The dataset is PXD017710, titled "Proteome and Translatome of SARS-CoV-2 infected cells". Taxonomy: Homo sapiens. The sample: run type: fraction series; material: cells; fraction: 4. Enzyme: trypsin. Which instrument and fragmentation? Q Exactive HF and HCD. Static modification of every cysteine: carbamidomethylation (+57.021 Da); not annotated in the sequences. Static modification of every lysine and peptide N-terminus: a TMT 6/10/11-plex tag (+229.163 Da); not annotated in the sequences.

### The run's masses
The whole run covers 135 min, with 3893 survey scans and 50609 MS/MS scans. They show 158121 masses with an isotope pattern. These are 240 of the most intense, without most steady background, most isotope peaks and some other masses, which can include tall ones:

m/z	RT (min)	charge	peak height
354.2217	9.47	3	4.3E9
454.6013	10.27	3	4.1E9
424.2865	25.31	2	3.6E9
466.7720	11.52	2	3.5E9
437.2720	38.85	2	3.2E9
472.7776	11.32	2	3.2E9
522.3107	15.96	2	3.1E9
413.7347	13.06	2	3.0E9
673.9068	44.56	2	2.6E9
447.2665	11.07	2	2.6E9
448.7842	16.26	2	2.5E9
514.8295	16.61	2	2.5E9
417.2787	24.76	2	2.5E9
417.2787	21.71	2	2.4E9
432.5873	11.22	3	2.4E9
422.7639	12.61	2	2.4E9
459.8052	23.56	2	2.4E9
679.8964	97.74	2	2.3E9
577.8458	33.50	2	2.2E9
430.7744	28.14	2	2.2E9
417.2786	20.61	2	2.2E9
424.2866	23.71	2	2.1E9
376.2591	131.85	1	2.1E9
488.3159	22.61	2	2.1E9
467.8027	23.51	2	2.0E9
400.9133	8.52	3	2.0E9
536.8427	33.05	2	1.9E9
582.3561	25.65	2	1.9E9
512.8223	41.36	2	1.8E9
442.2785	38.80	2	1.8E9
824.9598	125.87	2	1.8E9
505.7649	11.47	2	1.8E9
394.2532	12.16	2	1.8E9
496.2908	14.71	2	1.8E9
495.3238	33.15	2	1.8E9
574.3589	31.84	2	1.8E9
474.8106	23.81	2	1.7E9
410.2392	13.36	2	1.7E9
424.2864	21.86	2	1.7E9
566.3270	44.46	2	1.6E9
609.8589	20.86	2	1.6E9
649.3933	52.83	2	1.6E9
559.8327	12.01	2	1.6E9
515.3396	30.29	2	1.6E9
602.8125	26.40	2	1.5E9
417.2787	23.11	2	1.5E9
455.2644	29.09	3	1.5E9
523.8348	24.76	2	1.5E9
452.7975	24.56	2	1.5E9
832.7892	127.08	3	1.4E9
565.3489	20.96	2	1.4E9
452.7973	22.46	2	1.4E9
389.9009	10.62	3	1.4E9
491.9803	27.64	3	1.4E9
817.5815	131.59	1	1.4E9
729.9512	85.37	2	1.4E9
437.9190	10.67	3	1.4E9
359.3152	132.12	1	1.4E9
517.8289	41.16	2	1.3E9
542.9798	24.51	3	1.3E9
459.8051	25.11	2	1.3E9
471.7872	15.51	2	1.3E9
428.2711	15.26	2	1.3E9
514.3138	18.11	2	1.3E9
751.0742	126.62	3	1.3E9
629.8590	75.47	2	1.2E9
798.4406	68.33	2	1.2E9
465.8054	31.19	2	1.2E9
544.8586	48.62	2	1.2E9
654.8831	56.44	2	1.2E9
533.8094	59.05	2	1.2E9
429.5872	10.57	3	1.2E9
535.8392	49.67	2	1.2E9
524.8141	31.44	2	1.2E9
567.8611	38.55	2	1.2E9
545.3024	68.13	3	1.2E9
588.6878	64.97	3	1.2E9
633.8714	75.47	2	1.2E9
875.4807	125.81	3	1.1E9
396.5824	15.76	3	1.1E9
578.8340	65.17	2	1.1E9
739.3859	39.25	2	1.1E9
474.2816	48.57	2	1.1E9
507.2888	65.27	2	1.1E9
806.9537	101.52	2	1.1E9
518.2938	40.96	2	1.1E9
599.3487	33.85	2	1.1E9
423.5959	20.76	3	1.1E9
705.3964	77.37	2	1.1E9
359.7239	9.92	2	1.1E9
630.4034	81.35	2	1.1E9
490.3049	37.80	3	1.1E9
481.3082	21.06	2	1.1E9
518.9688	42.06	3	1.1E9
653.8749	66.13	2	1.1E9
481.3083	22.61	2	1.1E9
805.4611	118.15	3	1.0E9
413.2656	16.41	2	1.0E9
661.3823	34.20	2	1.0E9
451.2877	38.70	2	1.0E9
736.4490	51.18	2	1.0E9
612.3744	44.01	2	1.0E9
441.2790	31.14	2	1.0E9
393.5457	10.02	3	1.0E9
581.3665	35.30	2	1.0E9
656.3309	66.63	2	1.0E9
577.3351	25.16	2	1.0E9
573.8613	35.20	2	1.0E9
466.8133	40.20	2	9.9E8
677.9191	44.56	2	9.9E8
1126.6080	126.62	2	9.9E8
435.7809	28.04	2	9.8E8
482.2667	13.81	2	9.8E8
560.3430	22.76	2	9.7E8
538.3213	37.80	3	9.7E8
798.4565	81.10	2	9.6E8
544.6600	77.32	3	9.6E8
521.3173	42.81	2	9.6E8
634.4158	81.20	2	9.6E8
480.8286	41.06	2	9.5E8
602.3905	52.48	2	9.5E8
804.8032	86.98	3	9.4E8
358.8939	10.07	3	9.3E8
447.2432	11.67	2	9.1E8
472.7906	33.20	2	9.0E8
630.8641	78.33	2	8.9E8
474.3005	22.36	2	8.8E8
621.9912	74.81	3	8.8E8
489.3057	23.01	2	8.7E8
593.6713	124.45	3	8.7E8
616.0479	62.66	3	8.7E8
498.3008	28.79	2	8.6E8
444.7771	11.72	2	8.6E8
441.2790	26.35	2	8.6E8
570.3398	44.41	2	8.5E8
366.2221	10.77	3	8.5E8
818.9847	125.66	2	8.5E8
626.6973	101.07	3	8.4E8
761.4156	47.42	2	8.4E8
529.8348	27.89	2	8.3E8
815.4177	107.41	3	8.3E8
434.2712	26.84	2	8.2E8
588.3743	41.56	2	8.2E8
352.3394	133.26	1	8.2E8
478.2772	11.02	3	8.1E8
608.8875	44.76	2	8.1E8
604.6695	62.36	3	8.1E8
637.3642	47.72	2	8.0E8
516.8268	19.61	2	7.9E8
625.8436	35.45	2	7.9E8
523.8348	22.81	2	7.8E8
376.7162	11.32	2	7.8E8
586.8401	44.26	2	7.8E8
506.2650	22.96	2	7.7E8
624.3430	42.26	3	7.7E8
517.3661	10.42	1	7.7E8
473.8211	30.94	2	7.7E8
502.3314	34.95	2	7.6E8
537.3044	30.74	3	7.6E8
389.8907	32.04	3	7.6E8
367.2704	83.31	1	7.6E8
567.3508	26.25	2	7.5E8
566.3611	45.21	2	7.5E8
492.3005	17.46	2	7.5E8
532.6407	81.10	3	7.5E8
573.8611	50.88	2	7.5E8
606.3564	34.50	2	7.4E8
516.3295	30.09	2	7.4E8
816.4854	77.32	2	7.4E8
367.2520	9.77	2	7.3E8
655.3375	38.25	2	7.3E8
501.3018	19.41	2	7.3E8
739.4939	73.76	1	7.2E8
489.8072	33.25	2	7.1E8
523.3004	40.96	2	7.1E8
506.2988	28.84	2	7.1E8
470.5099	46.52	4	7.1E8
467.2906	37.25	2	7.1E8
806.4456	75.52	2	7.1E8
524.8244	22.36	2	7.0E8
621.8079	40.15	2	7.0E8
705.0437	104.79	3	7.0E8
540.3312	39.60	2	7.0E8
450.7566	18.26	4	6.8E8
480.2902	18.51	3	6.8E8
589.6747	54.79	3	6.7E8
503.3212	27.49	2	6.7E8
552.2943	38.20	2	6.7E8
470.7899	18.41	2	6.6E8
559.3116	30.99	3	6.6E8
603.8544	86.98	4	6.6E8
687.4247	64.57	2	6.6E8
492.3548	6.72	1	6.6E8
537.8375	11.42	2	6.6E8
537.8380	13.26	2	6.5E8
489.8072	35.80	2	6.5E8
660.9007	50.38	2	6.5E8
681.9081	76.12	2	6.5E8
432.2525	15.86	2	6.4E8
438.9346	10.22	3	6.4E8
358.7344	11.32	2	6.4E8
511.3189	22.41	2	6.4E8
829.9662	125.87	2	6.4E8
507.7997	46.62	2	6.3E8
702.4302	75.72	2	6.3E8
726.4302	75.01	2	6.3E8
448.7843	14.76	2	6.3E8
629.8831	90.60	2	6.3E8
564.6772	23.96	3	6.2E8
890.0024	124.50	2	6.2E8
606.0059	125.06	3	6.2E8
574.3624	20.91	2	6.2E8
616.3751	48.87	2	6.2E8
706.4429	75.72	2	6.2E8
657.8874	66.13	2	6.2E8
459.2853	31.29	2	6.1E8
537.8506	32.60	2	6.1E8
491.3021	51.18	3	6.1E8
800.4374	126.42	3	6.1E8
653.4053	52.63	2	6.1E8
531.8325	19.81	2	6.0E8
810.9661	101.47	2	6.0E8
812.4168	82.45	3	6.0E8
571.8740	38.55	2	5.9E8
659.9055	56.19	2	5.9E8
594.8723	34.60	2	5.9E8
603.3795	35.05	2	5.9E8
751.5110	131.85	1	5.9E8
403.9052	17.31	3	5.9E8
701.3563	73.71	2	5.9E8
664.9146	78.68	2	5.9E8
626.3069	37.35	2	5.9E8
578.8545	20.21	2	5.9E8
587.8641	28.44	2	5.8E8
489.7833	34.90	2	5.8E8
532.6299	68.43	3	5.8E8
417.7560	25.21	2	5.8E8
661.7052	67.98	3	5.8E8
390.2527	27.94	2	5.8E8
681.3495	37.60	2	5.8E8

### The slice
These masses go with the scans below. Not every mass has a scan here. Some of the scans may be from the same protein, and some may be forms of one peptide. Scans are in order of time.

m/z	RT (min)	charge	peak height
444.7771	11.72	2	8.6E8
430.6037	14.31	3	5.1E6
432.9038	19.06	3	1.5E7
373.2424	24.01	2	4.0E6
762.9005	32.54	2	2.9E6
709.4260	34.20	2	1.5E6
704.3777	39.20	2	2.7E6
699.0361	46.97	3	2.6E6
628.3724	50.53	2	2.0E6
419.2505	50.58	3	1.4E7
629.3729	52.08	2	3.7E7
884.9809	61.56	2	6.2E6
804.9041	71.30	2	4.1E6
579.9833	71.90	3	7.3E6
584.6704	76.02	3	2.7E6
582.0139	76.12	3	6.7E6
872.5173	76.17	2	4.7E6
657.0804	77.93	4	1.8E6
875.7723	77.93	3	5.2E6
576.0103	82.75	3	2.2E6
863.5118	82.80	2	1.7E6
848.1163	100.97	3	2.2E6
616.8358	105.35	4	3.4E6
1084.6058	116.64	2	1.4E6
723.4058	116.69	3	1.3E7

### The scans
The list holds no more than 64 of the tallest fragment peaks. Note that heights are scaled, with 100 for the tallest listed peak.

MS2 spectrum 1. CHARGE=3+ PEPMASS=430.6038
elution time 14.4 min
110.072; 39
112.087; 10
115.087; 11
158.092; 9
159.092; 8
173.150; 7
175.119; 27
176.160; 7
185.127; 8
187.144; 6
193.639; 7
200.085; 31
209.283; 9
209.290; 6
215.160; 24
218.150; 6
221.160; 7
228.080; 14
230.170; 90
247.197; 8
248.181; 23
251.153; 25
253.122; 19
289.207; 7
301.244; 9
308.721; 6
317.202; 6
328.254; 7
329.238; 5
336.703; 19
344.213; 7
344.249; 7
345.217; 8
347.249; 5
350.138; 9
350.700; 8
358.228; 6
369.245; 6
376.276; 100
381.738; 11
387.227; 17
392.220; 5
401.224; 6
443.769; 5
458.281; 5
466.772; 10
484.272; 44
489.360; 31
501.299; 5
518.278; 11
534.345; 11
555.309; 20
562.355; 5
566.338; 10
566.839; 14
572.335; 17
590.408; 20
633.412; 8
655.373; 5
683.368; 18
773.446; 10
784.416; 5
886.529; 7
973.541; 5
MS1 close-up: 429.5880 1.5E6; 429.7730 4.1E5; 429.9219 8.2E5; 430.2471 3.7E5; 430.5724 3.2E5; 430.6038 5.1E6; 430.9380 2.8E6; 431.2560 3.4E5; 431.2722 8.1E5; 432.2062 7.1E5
Fragment matches: 376.276 y1, 230.170 whole tag, 484.272 b2-NH3, 489.360 y2, 251.153 b2^2, 590.408 y3, 555.309 b3-NH3, 683.368 b4-NH3, 572.335 b3, 112.087 R-NH3 immonium, 350.700 b4^2, 193.639 b1^2, 401.224 b5^2, 392.220 b5-H2O^2, 784.416 b5-NH3, 501.299 b2
Ranked matches:
1. RDAQTIK (99%)

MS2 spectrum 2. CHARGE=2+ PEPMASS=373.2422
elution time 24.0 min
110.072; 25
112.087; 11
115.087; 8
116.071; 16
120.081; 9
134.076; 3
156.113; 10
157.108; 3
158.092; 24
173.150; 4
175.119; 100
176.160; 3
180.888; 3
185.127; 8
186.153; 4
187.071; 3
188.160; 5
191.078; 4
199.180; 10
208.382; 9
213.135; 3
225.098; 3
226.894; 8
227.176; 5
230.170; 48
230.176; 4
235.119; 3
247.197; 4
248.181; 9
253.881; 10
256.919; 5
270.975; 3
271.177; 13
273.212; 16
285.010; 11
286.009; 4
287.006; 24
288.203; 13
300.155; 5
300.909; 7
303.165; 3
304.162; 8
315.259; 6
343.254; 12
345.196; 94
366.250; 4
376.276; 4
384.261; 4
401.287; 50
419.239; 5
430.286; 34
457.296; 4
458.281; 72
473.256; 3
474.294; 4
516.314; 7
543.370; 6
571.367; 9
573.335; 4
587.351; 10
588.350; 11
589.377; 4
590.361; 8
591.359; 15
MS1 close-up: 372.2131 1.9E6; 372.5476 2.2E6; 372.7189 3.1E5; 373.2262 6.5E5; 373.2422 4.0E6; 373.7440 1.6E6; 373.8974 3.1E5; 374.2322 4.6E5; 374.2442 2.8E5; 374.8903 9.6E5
Fragment matches: none
Ranked matches: not identified

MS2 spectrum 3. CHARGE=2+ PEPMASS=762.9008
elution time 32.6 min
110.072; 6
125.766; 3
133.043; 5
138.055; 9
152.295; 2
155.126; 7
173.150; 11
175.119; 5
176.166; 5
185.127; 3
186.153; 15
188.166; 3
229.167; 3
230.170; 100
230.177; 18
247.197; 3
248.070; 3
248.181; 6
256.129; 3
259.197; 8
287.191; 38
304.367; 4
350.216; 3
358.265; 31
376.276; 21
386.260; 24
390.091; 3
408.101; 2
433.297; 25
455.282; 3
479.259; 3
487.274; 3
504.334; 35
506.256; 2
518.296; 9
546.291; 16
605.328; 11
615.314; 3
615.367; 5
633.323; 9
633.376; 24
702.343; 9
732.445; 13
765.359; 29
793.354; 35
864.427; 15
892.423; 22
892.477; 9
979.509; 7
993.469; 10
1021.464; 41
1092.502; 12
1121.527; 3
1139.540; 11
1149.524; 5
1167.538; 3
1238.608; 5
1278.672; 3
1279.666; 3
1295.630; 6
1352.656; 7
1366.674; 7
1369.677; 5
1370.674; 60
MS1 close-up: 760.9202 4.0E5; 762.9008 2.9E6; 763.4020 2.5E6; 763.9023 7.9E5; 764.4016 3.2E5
Fragment matches: 230.170 whole tag, 1021.464 b7, 287.191 b1, 504.334 y3, 793.354 b5, 358.265 a2, 765.359 a5, 433.297 y2, 386.260 b2, 633.376 y4, 892.423 b6, 376.276 y1, 546.291 b3, 864.427 a6, 732.445 y5, 1092.502 b8, 1139.540 y8, 605.328 a4, 993.469 a7, 518.296 a3, 892.477 y6, 633.323 b4, 259.197 a1, 979.509 y7, 1149.524 b9, 1238.608 y9, 615.367 y4-H2O, 133.043 C(cam) immonium, 1121.527 y8-H2O, 248.070 int. CS, 390.091 int. CSC-H2O, 615.314 b4-H2O, 408.101 int. CSC
Ranked matches:
1. GVCSCVEAGK (99%)

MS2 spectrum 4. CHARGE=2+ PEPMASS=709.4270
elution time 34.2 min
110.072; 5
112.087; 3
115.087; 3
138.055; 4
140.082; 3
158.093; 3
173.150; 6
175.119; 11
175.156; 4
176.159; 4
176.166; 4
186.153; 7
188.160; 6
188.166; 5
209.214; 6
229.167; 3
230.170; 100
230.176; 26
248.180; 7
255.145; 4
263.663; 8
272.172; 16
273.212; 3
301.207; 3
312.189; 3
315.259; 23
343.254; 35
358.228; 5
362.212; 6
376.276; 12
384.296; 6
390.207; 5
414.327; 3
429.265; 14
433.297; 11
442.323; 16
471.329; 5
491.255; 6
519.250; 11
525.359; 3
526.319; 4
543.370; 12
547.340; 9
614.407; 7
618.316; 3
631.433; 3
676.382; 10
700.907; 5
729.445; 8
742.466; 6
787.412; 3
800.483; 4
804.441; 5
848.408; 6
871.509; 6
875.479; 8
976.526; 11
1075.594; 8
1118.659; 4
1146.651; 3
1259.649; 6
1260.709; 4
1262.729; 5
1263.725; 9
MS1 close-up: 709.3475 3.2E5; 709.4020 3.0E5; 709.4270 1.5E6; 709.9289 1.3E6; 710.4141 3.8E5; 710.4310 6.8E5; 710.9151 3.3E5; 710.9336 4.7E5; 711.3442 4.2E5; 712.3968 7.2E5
Fragment matches: 230.170 whole tag, 343.254 b1, 315.259 a1, 442.323 b2, 376.276 y1, 543.370 b3, 976.526 y7, 433.297 y2, 676.382 y4, 547.340 y3, 875.479 y6, 1075.594 y8, 614.407 b4, 742.466 b5, 871.509 b6, 700.907 precursor-NH3^2, 804.441 y5, 414.327 a2, 787.412 y5-NH3, 525.359 b3-H2O
Ranked matches:
1. IVTAQENGK (99%)

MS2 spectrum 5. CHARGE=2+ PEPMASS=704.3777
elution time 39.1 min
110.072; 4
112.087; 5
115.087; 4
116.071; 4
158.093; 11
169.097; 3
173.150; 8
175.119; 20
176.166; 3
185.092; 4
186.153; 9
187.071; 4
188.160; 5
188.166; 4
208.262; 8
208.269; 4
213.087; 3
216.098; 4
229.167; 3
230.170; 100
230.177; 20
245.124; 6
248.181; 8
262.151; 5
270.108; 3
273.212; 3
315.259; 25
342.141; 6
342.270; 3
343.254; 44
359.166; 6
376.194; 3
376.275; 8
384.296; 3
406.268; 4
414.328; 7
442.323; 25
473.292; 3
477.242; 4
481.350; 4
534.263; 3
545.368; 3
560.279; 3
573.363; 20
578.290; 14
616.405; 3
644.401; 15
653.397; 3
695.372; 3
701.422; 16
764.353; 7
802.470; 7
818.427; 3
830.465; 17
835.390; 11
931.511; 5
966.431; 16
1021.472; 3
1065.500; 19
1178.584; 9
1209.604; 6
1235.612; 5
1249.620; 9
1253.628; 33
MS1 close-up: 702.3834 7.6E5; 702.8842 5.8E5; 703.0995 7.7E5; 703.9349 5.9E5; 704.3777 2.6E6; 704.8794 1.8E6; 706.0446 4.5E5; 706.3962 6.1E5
Fragment matches: 230.170 whole tag, 343.254 b1, 315.259 a1, 442.323 b2, 573.363 b3, 175.119 y1, 1065.500 y10, 830.465 b6, 701.422 b5, 966.431 y9, 644.401 b4, 578.290 y5, 158.093 y1-NH3, 835.390 y8, 764.353 y7, 414.328 a2, 802.470 a6, 359.166 y3-NH3, 245.124 y2-NH3, 262.151 y2, 931.511 b7, 112.087 R-NH3 immonium, 187.071 int. GE, 216.098 int. TN, 477.242 y4, 545.368 a3, 376.194 y3, 616.405 a4, 695.372 precursor-H2O^2, 560.279 y5-H2O
Ranked matches:
1. LVMAGETTNSR (99%)

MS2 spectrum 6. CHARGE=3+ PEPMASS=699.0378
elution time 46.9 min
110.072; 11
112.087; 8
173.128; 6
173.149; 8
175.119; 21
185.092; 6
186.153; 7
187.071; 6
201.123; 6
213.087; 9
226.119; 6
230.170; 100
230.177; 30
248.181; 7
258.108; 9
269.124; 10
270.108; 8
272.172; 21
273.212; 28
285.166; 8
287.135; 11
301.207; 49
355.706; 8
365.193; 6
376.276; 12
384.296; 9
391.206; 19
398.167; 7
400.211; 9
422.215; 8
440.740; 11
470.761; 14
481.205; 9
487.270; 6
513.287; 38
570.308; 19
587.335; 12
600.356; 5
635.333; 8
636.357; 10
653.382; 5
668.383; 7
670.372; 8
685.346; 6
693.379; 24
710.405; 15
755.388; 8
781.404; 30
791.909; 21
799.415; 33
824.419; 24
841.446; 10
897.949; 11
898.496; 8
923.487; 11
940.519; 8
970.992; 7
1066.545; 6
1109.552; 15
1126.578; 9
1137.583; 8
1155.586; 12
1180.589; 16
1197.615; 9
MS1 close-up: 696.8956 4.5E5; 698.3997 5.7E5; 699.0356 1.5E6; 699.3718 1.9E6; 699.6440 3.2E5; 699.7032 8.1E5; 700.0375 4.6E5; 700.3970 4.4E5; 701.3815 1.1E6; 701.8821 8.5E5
Fragment matches: 230.170 whole tag, 301.207 b1, 513.287 b3, 799.415 b6, 781.404 b6-H2O, 273.212 a1, 824.419 y7-NH3, 693.379 y6-NH3, 272.172 y2, 791.909 y15^2, 175.119 y1, 570.308 b4, 1180.589 y11-NH3, 710.405 y6, 1109.552 y10-NH3, 470.761 y8^2, 1155.586 b10, 897.949 y17^2, 923.487 y8-NH3, 287.135 int. GQT, 636.357 y5-NH3, 269.124 int. GQT-H2O, 841.446 y7, 1126.578 y10, 213.087 int. PD, 1197.615 y11, 258.108 int. AGE, 1137.583 b10-H2O, 940.519 y8, 355.706 y6^2, 285.166 int. QR, 270.108 int. PDG, 112.087 R-NH3 immonium, 398.167 int. PDGQ, 173.128 int. TV-CO, 226.119 int. PQ, 187.071 int. GE, 185.092 int. PD-CO, 201.123 int. TV, 653.382 y5
Ranked matches:
1. APDGQTVAGEVMGPQRPR (99%)

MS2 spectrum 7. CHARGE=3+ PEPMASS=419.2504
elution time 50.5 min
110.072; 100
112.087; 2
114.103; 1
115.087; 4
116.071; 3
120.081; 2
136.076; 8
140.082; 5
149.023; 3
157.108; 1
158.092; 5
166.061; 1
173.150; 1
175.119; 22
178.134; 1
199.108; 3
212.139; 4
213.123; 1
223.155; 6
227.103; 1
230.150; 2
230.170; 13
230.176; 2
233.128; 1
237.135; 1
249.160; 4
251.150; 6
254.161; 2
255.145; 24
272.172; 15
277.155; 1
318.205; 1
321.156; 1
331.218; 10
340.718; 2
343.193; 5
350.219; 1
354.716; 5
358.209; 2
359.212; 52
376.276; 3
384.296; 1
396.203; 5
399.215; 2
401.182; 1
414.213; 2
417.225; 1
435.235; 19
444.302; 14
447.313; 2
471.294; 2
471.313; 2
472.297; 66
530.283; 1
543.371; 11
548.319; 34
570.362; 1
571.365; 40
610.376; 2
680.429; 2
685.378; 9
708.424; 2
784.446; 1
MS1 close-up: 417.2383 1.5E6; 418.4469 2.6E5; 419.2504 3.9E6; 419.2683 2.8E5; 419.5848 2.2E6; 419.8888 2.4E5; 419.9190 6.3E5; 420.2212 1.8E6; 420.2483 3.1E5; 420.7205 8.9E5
Fragment matches: 110.072 H immonium, 472.297 b2, 359.212 b1, 571.365 b3, 548.319 y4, 255.145 y2-NH3, 175.119 y1, 435.235 y3, 272.172 y2, 444.302 a2, 230.170 whole tag, 543.371 a3, 331.218 a1, 685.378 y5, 136.076 Y immonium, 251.150 int. HL, 223.155 int. HL-CO, 354.716 b4^2, 158.092 y1-NH3, 343.193 y5^2, 249.160 int. LY-CO, 708.424 b4, 112.087 R-NH3 immonium, 254.161 y2-H2O, 414.213 int. HLY, 680.429 a4, 277.155 int. LY, 157.108 y1-H2O, 784.446 y6, 237.135 int. VH, 417.225 y3-H2O, 350.219 int. LVH
Ranked matches:
1. ELVHLYPR (99%)

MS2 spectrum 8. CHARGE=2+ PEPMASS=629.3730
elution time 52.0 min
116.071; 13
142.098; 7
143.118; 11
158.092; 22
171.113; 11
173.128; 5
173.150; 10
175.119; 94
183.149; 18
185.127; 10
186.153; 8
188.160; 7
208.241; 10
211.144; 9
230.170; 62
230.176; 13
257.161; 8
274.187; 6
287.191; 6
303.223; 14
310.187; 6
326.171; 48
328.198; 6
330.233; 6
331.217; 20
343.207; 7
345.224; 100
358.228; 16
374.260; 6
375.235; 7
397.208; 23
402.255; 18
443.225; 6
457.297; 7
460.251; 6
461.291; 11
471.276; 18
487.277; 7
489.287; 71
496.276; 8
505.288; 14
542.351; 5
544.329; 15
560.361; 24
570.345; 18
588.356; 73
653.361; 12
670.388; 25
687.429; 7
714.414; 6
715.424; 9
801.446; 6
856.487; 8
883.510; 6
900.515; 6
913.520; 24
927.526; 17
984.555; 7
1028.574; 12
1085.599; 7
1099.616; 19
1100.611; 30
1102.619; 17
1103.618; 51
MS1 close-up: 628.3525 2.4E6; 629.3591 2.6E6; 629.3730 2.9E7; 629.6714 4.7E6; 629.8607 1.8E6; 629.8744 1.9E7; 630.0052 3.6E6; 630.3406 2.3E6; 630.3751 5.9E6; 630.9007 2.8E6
Fragment matches: 345.224 y3, 175.119 y1, 588.356 b4, 489.287 b3, 230.170 whole tag, 326.171 int. PLD, 670.388 y6, 913.520 b7, 560.361 a4, 397.208 int. PLDA, 158.092 y1-NH3, 331.217 b1, 402.255 b2, 471.276 b3-H2O, 570.345 b4-H2O, 183.149 int. PL-CO, 927.526 y9, 303.223 a1, 653.361 y6-NH3, 171.113 int. AV, 143.118 int. AV-CO, 461.291 a3, 211.144 int. PL, 496.276 int. PLDAV, 257.161 y2-NH3, 856.487 y8, 984.555 b8, 374.260 a2, 328.198 y3-NH3, 460.251 y4, 443.225 y4-NH3, 274.187 y2
Ranked matches:
1. TASVPLDAVR (99%)

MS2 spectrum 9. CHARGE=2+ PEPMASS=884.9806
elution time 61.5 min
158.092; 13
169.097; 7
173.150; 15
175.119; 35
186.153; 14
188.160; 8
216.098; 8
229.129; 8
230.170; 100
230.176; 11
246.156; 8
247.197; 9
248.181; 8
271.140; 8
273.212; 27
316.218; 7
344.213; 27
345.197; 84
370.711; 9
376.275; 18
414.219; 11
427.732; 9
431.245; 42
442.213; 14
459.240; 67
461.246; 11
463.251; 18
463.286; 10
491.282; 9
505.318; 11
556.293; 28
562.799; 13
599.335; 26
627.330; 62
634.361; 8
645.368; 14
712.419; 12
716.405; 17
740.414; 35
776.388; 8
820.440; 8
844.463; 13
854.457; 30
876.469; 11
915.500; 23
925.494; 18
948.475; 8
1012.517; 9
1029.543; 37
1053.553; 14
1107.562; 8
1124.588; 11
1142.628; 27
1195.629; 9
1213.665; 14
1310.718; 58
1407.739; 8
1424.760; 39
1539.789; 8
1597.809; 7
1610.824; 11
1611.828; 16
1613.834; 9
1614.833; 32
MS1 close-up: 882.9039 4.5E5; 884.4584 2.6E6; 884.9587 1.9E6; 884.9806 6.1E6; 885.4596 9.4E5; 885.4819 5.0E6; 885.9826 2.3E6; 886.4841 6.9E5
Fragment matches: 230.170 whole tag, 345.197 b1, 459.240 b2, 627.330 b4, 1310.718 y13, 431.245 a2, 1424.760 y14, 1029.543 y10, 175.119 y1, 740.414 b5, 854.457 b6, 556.293 b3, 1142.628 y11, 599.335 a4, 915.500 y9, 925.494 b7, 716.405 y7, 1213.665 y12, 442.213 b2-NH3, 645.368 y6, 1053.553 b8, 158.092 y1-NH3, 844.463 y8, 712.419 a5, 461.246 y4, 1124.588 b9, 414.219 y8-NH3^2, 876.469 precursor-NH3^2, 1012.517 y10-NH3, 1195.629 b10, 216.098 int. SQ, 271.140 int. AQA, 246.156 y2, 229.129 y2-NH3, 1107.562 b9-NH3, 1407.739 y14-NH3, 169.097 int. PA
Ranked matches:
1. DNPALNAQAALSQAR (99%)
Probably mixed in: NFGGGNTAWEEK/2 at m/z 884.46, with 376.275 y1, 491.282 b2, 505.318 y2, 634.361 y3, 776.388 b6, 820.440 y4, 948.475 b8

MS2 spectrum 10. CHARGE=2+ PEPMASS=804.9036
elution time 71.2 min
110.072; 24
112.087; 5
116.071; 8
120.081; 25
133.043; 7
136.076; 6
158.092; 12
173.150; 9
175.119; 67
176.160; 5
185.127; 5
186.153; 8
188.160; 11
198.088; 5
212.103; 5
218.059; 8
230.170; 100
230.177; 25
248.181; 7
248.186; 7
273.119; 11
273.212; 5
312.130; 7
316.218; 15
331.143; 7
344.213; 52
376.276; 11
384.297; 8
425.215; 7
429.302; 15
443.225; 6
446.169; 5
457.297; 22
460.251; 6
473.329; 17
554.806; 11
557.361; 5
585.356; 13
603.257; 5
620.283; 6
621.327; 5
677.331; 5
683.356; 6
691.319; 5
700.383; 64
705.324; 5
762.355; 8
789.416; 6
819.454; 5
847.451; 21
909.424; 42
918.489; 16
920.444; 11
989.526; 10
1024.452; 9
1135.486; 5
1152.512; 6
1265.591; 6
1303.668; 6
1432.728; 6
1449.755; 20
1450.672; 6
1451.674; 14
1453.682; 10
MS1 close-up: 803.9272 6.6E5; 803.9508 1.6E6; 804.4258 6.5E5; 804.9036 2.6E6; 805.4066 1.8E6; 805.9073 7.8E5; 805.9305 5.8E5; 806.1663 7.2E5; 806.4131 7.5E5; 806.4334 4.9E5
Fragment matches: 230.170 whole tag, 175.119 y1, 700.383 b4, 344.213 b1, 909.424 y8, 120.081 F immonium, 457.297 b2, 847.451 b5, 918.489 b6, 429.302 a2, 316.218 a1, 585.356 b3, 158.092 y1-NH3, 273.119 y2-NH3, 989.526 b7, 1024.452 y9, 762.355 y7, 218.059 int. CG, 133.043 C(cam) immonium, 331.143 int. CGI, 460.251 y4, 1265.591 y11, 443.225 y4-NH3, 1152.512 y10, 683.356 b4-NH3, 620.283 y5, 819.454 a5, 691.319 y6, 446.169 int. CGID, 112.087 R-NH3 immonium, 1135.486 y10-NH3, 603.257 y5-NH3, 557.361 a3
Ranked matches:
1. NLQDFAACGIDR (99%)

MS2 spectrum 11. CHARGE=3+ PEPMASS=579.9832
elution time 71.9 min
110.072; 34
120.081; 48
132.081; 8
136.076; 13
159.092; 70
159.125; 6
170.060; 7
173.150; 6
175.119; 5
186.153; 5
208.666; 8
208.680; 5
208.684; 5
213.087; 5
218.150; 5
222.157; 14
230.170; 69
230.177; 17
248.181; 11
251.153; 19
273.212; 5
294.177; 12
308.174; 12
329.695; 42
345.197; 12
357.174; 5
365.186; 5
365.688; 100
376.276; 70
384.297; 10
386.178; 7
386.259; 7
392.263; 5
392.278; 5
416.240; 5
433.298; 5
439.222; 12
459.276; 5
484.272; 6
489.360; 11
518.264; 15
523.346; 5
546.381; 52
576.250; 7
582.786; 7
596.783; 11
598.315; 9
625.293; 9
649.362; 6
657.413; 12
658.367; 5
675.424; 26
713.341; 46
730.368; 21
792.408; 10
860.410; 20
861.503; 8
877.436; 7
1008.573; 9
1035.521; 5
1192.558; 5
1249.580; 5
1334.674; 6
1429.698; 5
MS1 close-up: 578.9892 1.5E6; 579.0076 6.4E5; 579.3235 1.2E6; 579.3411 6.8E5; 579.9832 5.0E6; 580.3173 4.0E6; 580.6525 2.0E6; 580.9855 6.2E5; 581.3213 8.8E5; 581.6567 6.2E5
Fragment matches: 365.688 b4^2, 159.092 W immonium, 376.276 y1, 230.170 whole tag, 546.381 y3, 120.081 F immonium, 713.341 b4-NH3, 675.424 y4, 730.368 b4, 860.410 b5-NH3, 251.153 b2^2, 308.174 b3^2, 439.222 b5^2, 345.197 b1, 657.413 y4-H2O, 596.783 b7^2, 489.360 y2, 1008.573 y6, 625.293 b8^2, 598.315 b3-NH3, 861.503 y5, 877.436 b5, 386.178 int. RND, 484.272 b2-NH3, 1249.580 b8, 357.174 b4-NH3^2, 1192.558 b7
Ranked matches:
1. DRNDFWEGIK (99%)

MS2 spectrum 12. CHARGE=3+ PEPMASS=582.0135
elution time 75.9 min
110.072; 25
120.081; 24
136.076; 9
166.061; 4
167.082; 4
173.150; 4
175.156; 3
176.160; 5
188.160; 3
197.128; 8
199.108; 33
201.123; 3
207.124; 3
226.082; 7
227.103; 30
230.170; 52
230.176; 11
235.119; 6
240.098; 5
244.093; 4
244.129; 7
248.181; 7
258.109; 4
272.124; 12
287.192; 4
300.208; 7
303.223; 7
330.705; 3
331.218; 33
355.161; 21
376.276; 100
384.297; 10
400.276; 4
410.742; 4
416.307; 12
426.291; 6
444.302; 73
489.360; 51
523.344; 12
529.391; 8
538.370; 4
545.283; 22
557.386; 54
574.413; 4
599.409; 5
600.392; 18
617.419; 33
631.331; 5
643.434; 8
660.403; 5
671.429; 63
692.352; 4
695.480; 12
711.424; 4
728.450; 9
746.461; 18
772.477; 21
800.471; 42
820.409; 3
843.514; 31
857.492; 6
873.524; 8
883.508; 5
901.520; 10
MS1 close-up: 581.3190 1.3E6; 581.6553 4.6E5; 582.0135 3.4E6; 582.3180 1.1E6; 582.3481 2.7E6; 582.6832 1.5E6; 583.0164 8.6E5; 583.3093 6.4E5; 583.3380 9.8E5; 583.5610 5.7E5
Fragment matches: 376.276 y1, 444.302 b2, 671.429 b4, 557.386 b3, 230.170 whole tag, 489.360 y2, 800.471 b5, 331.218 b1, 199.108 int. TP, 617.419 y3, 843.514 y5, 227.103 int. PE, 772.477 a5, 355.161 int. PEQ, 746.461 y4, 600.392 y3-NH3, 416.307 a2, 901.520 b6, 728.450 y4-H2O, 529.391 a3, 873.524 a6, 643.434 a4, 303.223 a1, 226.082 int. NE-H2O, 426.291 b2-H2O, 240.098 int. EQ-H2O, 599.409 y3-H2O, 883.508 b6-H2O, 244.093 int. NE, 258.109 int. EQ
Ranked matches:
1. TLLNETPEQIK (99%)

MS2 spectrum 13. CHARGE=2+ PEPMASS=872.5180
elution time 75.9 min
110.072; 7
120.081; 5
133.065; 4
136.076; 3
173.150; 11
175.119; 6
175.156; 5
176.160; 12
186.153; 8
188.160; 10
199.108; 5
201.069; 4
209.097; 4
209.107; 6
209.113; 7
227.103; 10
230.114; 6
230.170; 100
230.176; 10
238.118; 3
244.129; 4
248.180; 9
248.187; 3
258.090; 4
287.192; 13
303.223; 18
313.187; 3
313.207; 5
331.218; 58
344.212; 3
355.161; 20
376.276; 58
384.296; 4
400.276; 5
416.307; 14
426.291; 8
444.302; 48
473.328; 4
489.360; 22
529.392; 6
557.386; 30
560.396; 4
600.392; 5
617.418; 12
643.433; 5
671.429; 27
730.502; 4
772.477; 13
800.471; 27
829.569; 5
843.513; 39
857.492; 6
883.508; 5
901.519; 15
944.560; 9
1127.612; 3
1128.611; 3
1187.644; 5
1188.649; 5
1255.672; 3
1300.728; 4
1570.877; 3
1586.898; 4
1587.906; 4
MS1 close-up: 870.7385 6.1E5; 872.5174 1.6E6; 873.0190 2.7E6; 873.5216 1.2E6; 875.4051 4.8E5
Same neutral mass as scan 12, in a different charge state and at about the same time. Recurring here: that scan's b3, b4, b5, b6, y1, y2, y3 and y5.
Fragment matches: 230.170 whole tag, 376.276 y1, 331.218 b1, 444.302 b2, 843.513 y5, 557.386 b3, 800.471 b5, 671.429 b4, 489.360 y2, 355.161 int. PEQ, 303.223 a1, 901.519 b6, 416.307 a2, 772.477 a5, 617.418 y3, 227.103 int. PE, 944.560 y6, 426.291 b2-H2O, 529.392 a3, 1188.649 y8 M+1, 643.433 a4, 600.392 y3-NH3, 1187.644 y8, 883.508 b6-H2O, 199.108 int. TP, 1300.728 y9, 1255.672 b9, 1128.611 b8 M+1, 1127.612 b8
Ranked matches:
1. TLLNETPEQIK (99%)

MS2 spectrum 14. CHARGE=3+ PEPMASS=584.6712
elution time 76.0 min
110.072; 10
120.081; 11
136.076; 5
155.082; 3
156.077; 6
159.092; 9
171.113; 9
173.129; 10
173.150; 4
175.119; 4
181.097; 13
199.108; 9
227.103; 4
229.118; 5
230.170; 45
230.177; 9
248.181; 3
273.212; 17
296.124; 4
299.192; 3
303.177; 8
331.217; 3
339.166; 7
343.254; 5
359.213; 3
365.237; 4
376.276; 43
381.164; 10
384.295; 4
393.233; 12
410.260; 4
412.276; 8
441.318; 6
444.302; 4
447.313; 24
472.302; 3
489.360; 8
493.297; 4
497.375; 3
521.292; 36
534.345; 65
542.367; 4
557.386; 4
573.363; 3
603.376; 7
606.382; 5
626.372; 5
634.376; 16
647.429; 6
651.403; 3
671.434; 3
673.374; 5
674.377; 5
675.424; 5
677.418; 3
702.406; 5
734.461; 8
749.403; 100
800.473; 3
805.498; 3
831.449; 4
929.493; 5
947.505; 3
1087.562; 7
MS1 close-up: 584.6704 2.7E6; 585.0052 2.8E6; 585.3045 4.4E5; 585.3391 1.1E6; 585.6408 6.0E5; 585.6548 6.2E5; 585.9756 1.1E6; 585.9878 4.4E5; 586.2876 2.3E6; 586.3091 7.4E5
Fragment matches: 749.403 b4, 534.345 y3, 230.170 whole tag, 376.276 y1, 521.292 b2, 447.313 y2, 634.376 b3, 181.097 int. PT-H2O, 393.233 b1, 199.108 int. PT, 171.113 int. PT-CO, 734.461 y5, 1087.562 b8-H2O, 647.429 y4, 136.076 Y immonium, 929.493 b6-H2O, 606.382 a3, 229.118 int. LD, 493.297 a2, 365.237 a1, 947.505 b6, 805.498 y6
Ranked matches:
1. YQLDPTASISAK (99%)

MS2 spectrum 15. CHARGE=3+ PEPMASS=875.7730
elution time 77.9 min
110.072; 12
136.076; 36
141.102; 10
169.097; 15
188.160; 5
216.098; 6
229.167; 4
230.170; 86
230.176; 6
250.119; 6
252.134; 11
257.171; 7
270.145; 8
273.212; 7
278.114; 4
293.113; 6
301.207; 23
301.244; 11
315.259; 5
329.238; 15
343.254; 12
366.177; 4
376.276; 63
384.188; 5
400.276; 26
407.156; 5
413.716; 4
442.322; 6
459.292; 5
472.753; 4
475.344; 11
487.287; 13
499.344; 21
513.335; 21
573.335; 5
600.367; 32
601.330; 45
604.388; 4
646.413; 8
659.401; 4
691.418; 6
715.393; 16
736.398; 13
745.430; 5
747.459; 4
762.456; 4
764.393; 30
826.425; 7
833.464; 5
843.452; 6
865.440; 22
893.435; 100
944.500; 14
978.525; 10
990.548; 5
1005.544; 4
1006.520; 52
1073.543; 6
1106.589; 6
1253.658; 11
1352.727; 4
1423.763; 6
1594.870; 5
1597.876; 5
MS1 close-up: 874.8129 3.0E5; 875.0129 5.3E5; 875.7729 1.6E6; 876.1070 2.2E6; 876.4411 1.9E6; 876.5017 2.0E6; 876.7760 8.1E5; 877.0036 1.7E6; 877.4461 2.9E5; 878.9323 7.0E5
Fragment matches: 893.435 b5, 230.170 whole tag, 376.276 y1, 1006.520 b6, 601.330 b3, 136.076 Y immonium, 600.367 y3, 764.393 b4, 301.207 b1, 865.440 a5, 513.335 y2, 715.393 y4, 169.097 int. PA, 944.500 y6, 736.398 a4, 487.287 b2, 110.072 H immonium, 252.134 int. PAT-H2O, 141.102 int. PA-CO, 978.525 a6, 270.145 int. PAT, 257.171 y2^2, 273.212 a1, 826.425 y5-NH3, 1073.543 y7, 216.098 int. TN, 250.119 int. NY-CO, 843.452 y5, 293.113 int. YE, 384.188 int. PATN, 407.156 int. NYE, 459.292 a2, 573.335 a3, 278.114 int. NY, 472.753 y6^2, 413.716 y5-NH3^2
Ranked matches:
1. AWNYELPATNYETQDSHK (99%)
Probably mixed in: VAVFTENASEVK/2 at m/z 876.50, with 400.276 b2, 475.344 y2, 499.344 b3, 604.388 y3, 646.413 b4, 691.418 y4, 747.459 b5, 762.456 y5, 990.548 b7, 1005.544 y7, 1106.589 y8, 1253.658 y9, 1352.727 y10, 1423.763 y11

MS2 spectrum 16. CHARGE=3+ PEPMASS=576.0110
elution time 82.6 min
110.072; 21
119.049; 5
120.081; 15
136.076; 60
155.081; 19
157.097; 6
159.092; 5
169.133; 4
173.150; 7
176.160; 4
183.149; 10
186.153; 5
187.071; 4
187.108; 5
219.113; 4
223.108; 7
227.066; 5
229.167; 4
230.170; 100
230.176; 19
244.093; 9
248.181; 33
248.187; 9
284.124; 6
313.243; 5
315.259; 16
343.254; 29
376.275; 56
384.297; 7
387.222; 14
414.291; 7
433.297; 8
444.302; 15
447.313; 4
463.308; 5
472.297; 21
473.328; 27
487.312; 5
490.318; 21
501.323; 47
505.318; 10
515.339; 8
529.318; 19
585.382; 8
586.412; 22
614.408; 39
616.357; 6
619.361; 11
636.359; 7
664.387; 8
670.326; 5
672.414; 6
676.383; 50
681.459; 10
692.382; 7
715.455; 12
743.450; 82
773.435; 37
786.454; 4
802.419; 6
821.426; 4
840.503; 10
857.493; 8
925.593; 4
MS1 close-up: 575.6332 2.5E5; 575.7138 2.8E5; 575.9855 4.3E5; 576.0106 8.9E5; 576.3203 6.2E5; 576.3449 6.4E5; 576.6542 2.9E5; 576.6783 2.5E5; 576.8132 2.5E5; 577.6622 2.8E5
Fragment matches: 230.170 whole tag, 743.450 b5, 376.275 y1, 676.383 y4, 501.323 b3, 614.408 b4, 773.435 y5, 343.254 b1, 473.328 a3, 586.412 a4, 490.318 y2, 155.081 int. PG, 315.259 a1, 444.302 b2, 387.222 y5^2, 715.455 a5, 619.361 y3, 840.503 b6, 244.093 int. EN, 692.382 y11^2, 284.124 int. PGE, 187.071 int. GE
Ranked matches:
1. ITGIEPLPGENK (99%)

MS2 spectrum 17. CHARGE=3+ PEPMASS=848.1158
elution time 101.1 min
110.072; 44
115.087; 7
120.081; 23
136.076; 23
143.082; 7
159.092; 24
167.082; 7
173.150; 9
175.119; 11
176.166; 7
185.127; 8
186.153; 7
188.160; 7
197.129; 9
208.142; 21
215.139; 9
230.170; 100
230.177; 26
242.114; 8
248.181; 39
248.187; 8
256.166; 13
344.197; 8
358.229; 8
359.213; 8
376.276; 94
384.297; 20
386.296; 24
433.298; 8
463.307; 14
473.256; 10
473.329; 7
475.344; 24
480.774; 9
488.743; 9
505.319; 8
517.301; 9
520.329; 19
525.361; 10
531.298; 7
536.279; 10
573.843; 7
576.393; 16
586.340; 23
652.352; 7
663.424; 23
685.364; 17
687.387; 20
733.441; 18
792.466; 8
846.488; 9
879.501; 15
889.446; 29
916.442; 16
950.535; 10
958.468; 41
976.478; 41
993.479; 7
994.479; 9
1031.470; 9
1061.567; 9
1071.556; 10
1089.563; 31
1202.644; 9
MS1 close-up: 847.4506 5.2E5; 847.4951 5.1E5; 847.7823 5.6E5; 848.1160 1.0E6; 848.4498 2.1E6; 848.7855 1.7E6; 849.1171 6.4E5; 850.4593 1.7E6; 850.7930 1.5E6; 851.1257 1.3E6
Fragment matches: 230.170 whole tag, 376.276 y1, 958.468 b7-H2O, 976.478 b7, 1089.563 b8, 889.446 b6, 475.344 y2, 586.340 b3, 663.424 y4, 687.387 b4, 576.393 y3, 879.501 y6, 950.535 y7, 1071.556 b8-H2O, 473.256 b2, 1061.567 a8, 1202.644 b9, 359.213 b1, 792.466 y5
Ranked matches:
1. ENITSDSLLTASMASESTVK (99%)

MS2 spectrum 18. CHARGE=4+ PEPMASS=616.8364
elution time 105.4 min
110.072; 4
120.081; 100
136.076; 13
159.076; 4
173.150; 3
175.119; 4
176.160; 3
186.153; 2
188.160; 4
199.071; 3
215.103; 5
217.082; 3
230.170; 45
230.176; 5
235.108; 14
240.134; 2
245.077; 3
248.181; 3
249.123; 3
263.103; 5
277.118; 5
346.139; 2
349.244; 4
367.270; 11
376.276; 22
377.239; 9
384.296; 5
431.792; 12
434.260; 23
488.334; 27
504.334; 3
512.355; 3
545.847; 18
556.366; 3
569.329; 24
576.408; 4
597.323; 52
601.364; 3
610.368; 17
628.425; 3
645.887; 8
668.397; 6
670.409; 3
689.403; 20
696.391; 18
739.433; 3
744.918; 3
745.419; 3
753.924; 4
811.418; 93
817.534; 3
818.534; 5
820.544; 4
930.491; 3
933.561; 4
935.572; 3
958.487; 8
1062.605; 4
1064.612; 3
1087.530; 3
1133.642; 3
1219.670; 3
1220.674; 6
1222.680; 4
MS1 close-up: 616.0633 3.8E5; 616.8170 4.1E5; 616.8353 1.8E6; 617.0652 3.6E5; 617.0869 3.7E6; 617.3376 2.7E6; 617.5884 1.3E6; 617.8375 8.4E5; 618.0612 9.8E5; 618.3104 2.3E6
Fragment matches: none
Ranked matches: unknown

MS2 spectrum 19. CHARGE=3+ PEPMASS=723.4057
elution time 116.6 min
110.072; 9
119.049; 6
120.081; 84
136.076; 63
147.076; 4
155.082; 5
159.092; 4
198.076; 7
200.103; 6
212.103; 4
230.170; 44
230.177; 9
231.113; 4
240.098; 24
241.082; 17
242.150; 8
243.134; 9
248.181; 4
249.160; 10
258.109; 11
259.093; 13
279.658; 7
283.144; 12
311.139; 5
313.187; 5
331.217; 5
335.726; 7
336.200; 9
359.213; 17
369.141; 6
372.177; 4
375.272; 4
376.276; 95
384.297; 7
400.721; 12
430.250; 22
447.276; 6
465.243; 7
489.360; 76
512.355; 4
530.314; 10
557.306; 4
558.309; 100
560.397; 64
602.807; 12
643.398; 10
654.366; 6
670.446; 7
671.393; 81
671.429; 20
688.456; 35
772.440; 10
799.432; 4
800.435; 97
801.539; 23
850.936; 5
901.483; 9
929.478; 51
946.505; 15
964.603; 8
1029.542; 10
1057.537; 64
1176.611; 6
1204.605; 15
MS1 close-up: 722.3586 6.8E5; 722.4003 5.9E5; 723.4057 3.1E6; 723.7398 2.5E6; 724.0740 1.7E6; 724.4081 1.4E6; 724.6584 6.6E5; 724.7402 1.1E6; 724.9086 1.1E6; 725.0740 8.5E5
Fragment matches: 558.309 b3, 800.435 b5, 376.276 y1, 120.081 F immonium, 671.393 b4, 489.360 y2, 560.397 y3, 1057.537 b7, 136.076 Y immonium, 929.478 b6, 230.170 whole tag, 688.456 y4, 240.098 int. EQ-H2O, 801.539 y5, 430.250 b2, 671.429 y4-NH3, 241.082 int. EE-H2O, 359.213 b1, 1204.605 b8, 259.093 int. EE, 283.144 int. FY-CO, 258.109 int. EQ, 643.398 a4, 772.440 a5, 1029.542 a7, 530.314 a3, 243.134 int. LE, 901.483 a6, 242.150 int. QL, 964.603 y6, 670.446 y4-H2O, 1176.611 a8, 654.366 b4-NH3, 200.103 int. AQ, 313.187 int. AQL, 311.139 int. FY, 331.217 a1, 372.177 int. LEE
Ranked matches:
1. EAQLEEQFYLQALK (99%)

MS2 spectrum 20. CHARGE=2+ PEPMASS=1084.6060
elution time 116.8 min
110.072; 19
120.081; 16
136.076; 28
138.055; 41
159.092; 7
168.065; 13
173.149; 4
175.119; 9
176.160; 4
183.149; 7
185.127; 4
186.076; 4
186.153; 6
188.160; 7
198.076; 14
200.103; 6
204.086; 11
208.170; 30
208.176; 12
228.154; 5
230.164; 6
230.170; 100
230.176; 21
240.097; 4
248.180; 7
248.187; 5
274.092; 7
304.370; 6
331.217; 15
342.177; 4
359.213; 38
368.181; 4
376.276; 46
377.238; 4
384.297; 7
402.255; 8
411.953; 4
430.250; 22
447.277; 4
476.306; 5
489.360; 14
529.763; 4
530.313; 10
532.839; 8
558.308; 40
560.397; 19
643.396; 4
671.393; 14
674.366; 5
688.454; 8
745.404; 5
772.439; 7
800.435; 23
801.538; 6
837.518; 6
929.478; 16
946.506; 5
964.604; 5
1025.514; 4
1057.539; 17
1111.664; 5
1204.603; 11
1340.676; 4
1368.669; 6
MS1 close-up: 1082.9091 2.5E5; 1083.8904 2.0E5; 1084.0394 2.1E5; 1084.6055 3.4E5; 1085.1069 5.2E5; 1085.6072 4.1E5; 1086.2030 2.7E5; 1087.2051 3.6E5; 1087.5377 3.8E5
The same neutral mass as scan 19, at another charge and at about the same time. Recurring here: scan 19's b7, b8, y1, y2, y3, y4, y5 and y6.
Fragment matches: 230.170 whole tag, 376.276 y1, 558.308 b3, 359.213 b1, 136.076 Y immonium, 800.435 b5, 430.250 b2, 560.397 y3, 1057.539 b7, 120.081 F immonium, 929.478 b6, 331.217 a1, 489.360 y2, 671.393 b4, 1204.603 b8, 530.313 a3, 402.255 a2, 688.454 y4, 772.439 a5, 200.103 int. AQ, 801.538 y5, 964.604 y6, 1111.664 y7, 185.127 int. AL, 643.396 a4
Ranked matches:
1. EAQLEEQFYLQALK (99%)

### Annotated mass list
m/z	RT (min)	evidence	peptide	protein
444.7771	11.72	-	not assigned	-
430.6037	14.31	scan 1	RDAQTIK	PROM1
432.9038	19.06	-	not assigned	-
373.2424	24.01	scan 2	not assigned	-
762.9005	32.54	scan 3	GVCSCVEAGK	DNMT1
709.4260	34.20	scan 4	IVTAQENGK	WDR44
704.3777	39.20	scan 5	LVMAGETTNSR	DNMT1
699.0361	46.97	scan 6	APDGQTVAGEVMGPQRPR	WDR44
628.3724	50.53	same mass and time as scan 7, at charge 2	ELVHLYPR	SARS2
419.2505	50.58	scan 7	ELVHLYPR	SARS2
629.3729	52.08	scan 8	TASVPLDAVR	MRPL38
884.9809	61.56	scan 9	DNPALNAQAALSQAR	ZNRD2
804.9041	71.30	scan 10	NLQDFAACGIDR	PROM1
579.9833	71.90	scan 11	DRNDFWEGIK	WDR44
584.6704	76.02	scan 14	YQLDPTASISAK	VDAC2
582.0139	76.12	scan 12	TLLNETPEQIK	PROM1
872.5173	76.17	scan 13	TLLNETPEQIK	PROM1
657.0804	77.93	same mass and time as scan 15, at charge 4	AWNYELPATNYETQDSHK	PROM1
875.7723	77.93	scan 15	AWNYELPATNYETQDSHK	PROM1
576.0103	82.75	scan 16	ITGIEPLPGENK	WDR44
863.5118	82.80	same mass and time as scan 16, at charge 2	ITGIEPLPGENK	WDR44
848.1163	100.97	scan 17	ENITSDSLLTASMASESTVK	WDR44
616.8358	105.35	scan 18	not assigned	-
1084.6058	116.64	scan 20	EAQLEEQFYLQALK	SARS2
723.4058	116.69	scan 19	EAQLEEQFYLQALK	SARS2

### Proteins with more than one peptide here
- Scans 1, 10, 12, 13 and 15: 4 peptides of Prominin-1 (PROM1, O43490). These scans cover residues 31-48, 203-213, 617-628 and 672-678 of its 865 residues.
- Scans 3 and 5: 2 peptides of DNA (cytosine-5)-methyltransferase 1 (DNMT1, P26358). These scans cover residues 1197-1207 and 1474-1483 of its 1616 residues.
- Scans 4, 6, 11, 16 and 17: 5 peptides of WD repeat-containing protein 44 (WDR44, Q5JSH3). These scans cover residues 279-298, 315-341, 745-756 and 828-837 of its 913 residues.
- Scans 7, 19 and 20: 2 peptides of Serine--tRNA ligase, mitochondrial (SARS2, Q9NP81). These scans cover residues 148-169 of its 518 residues.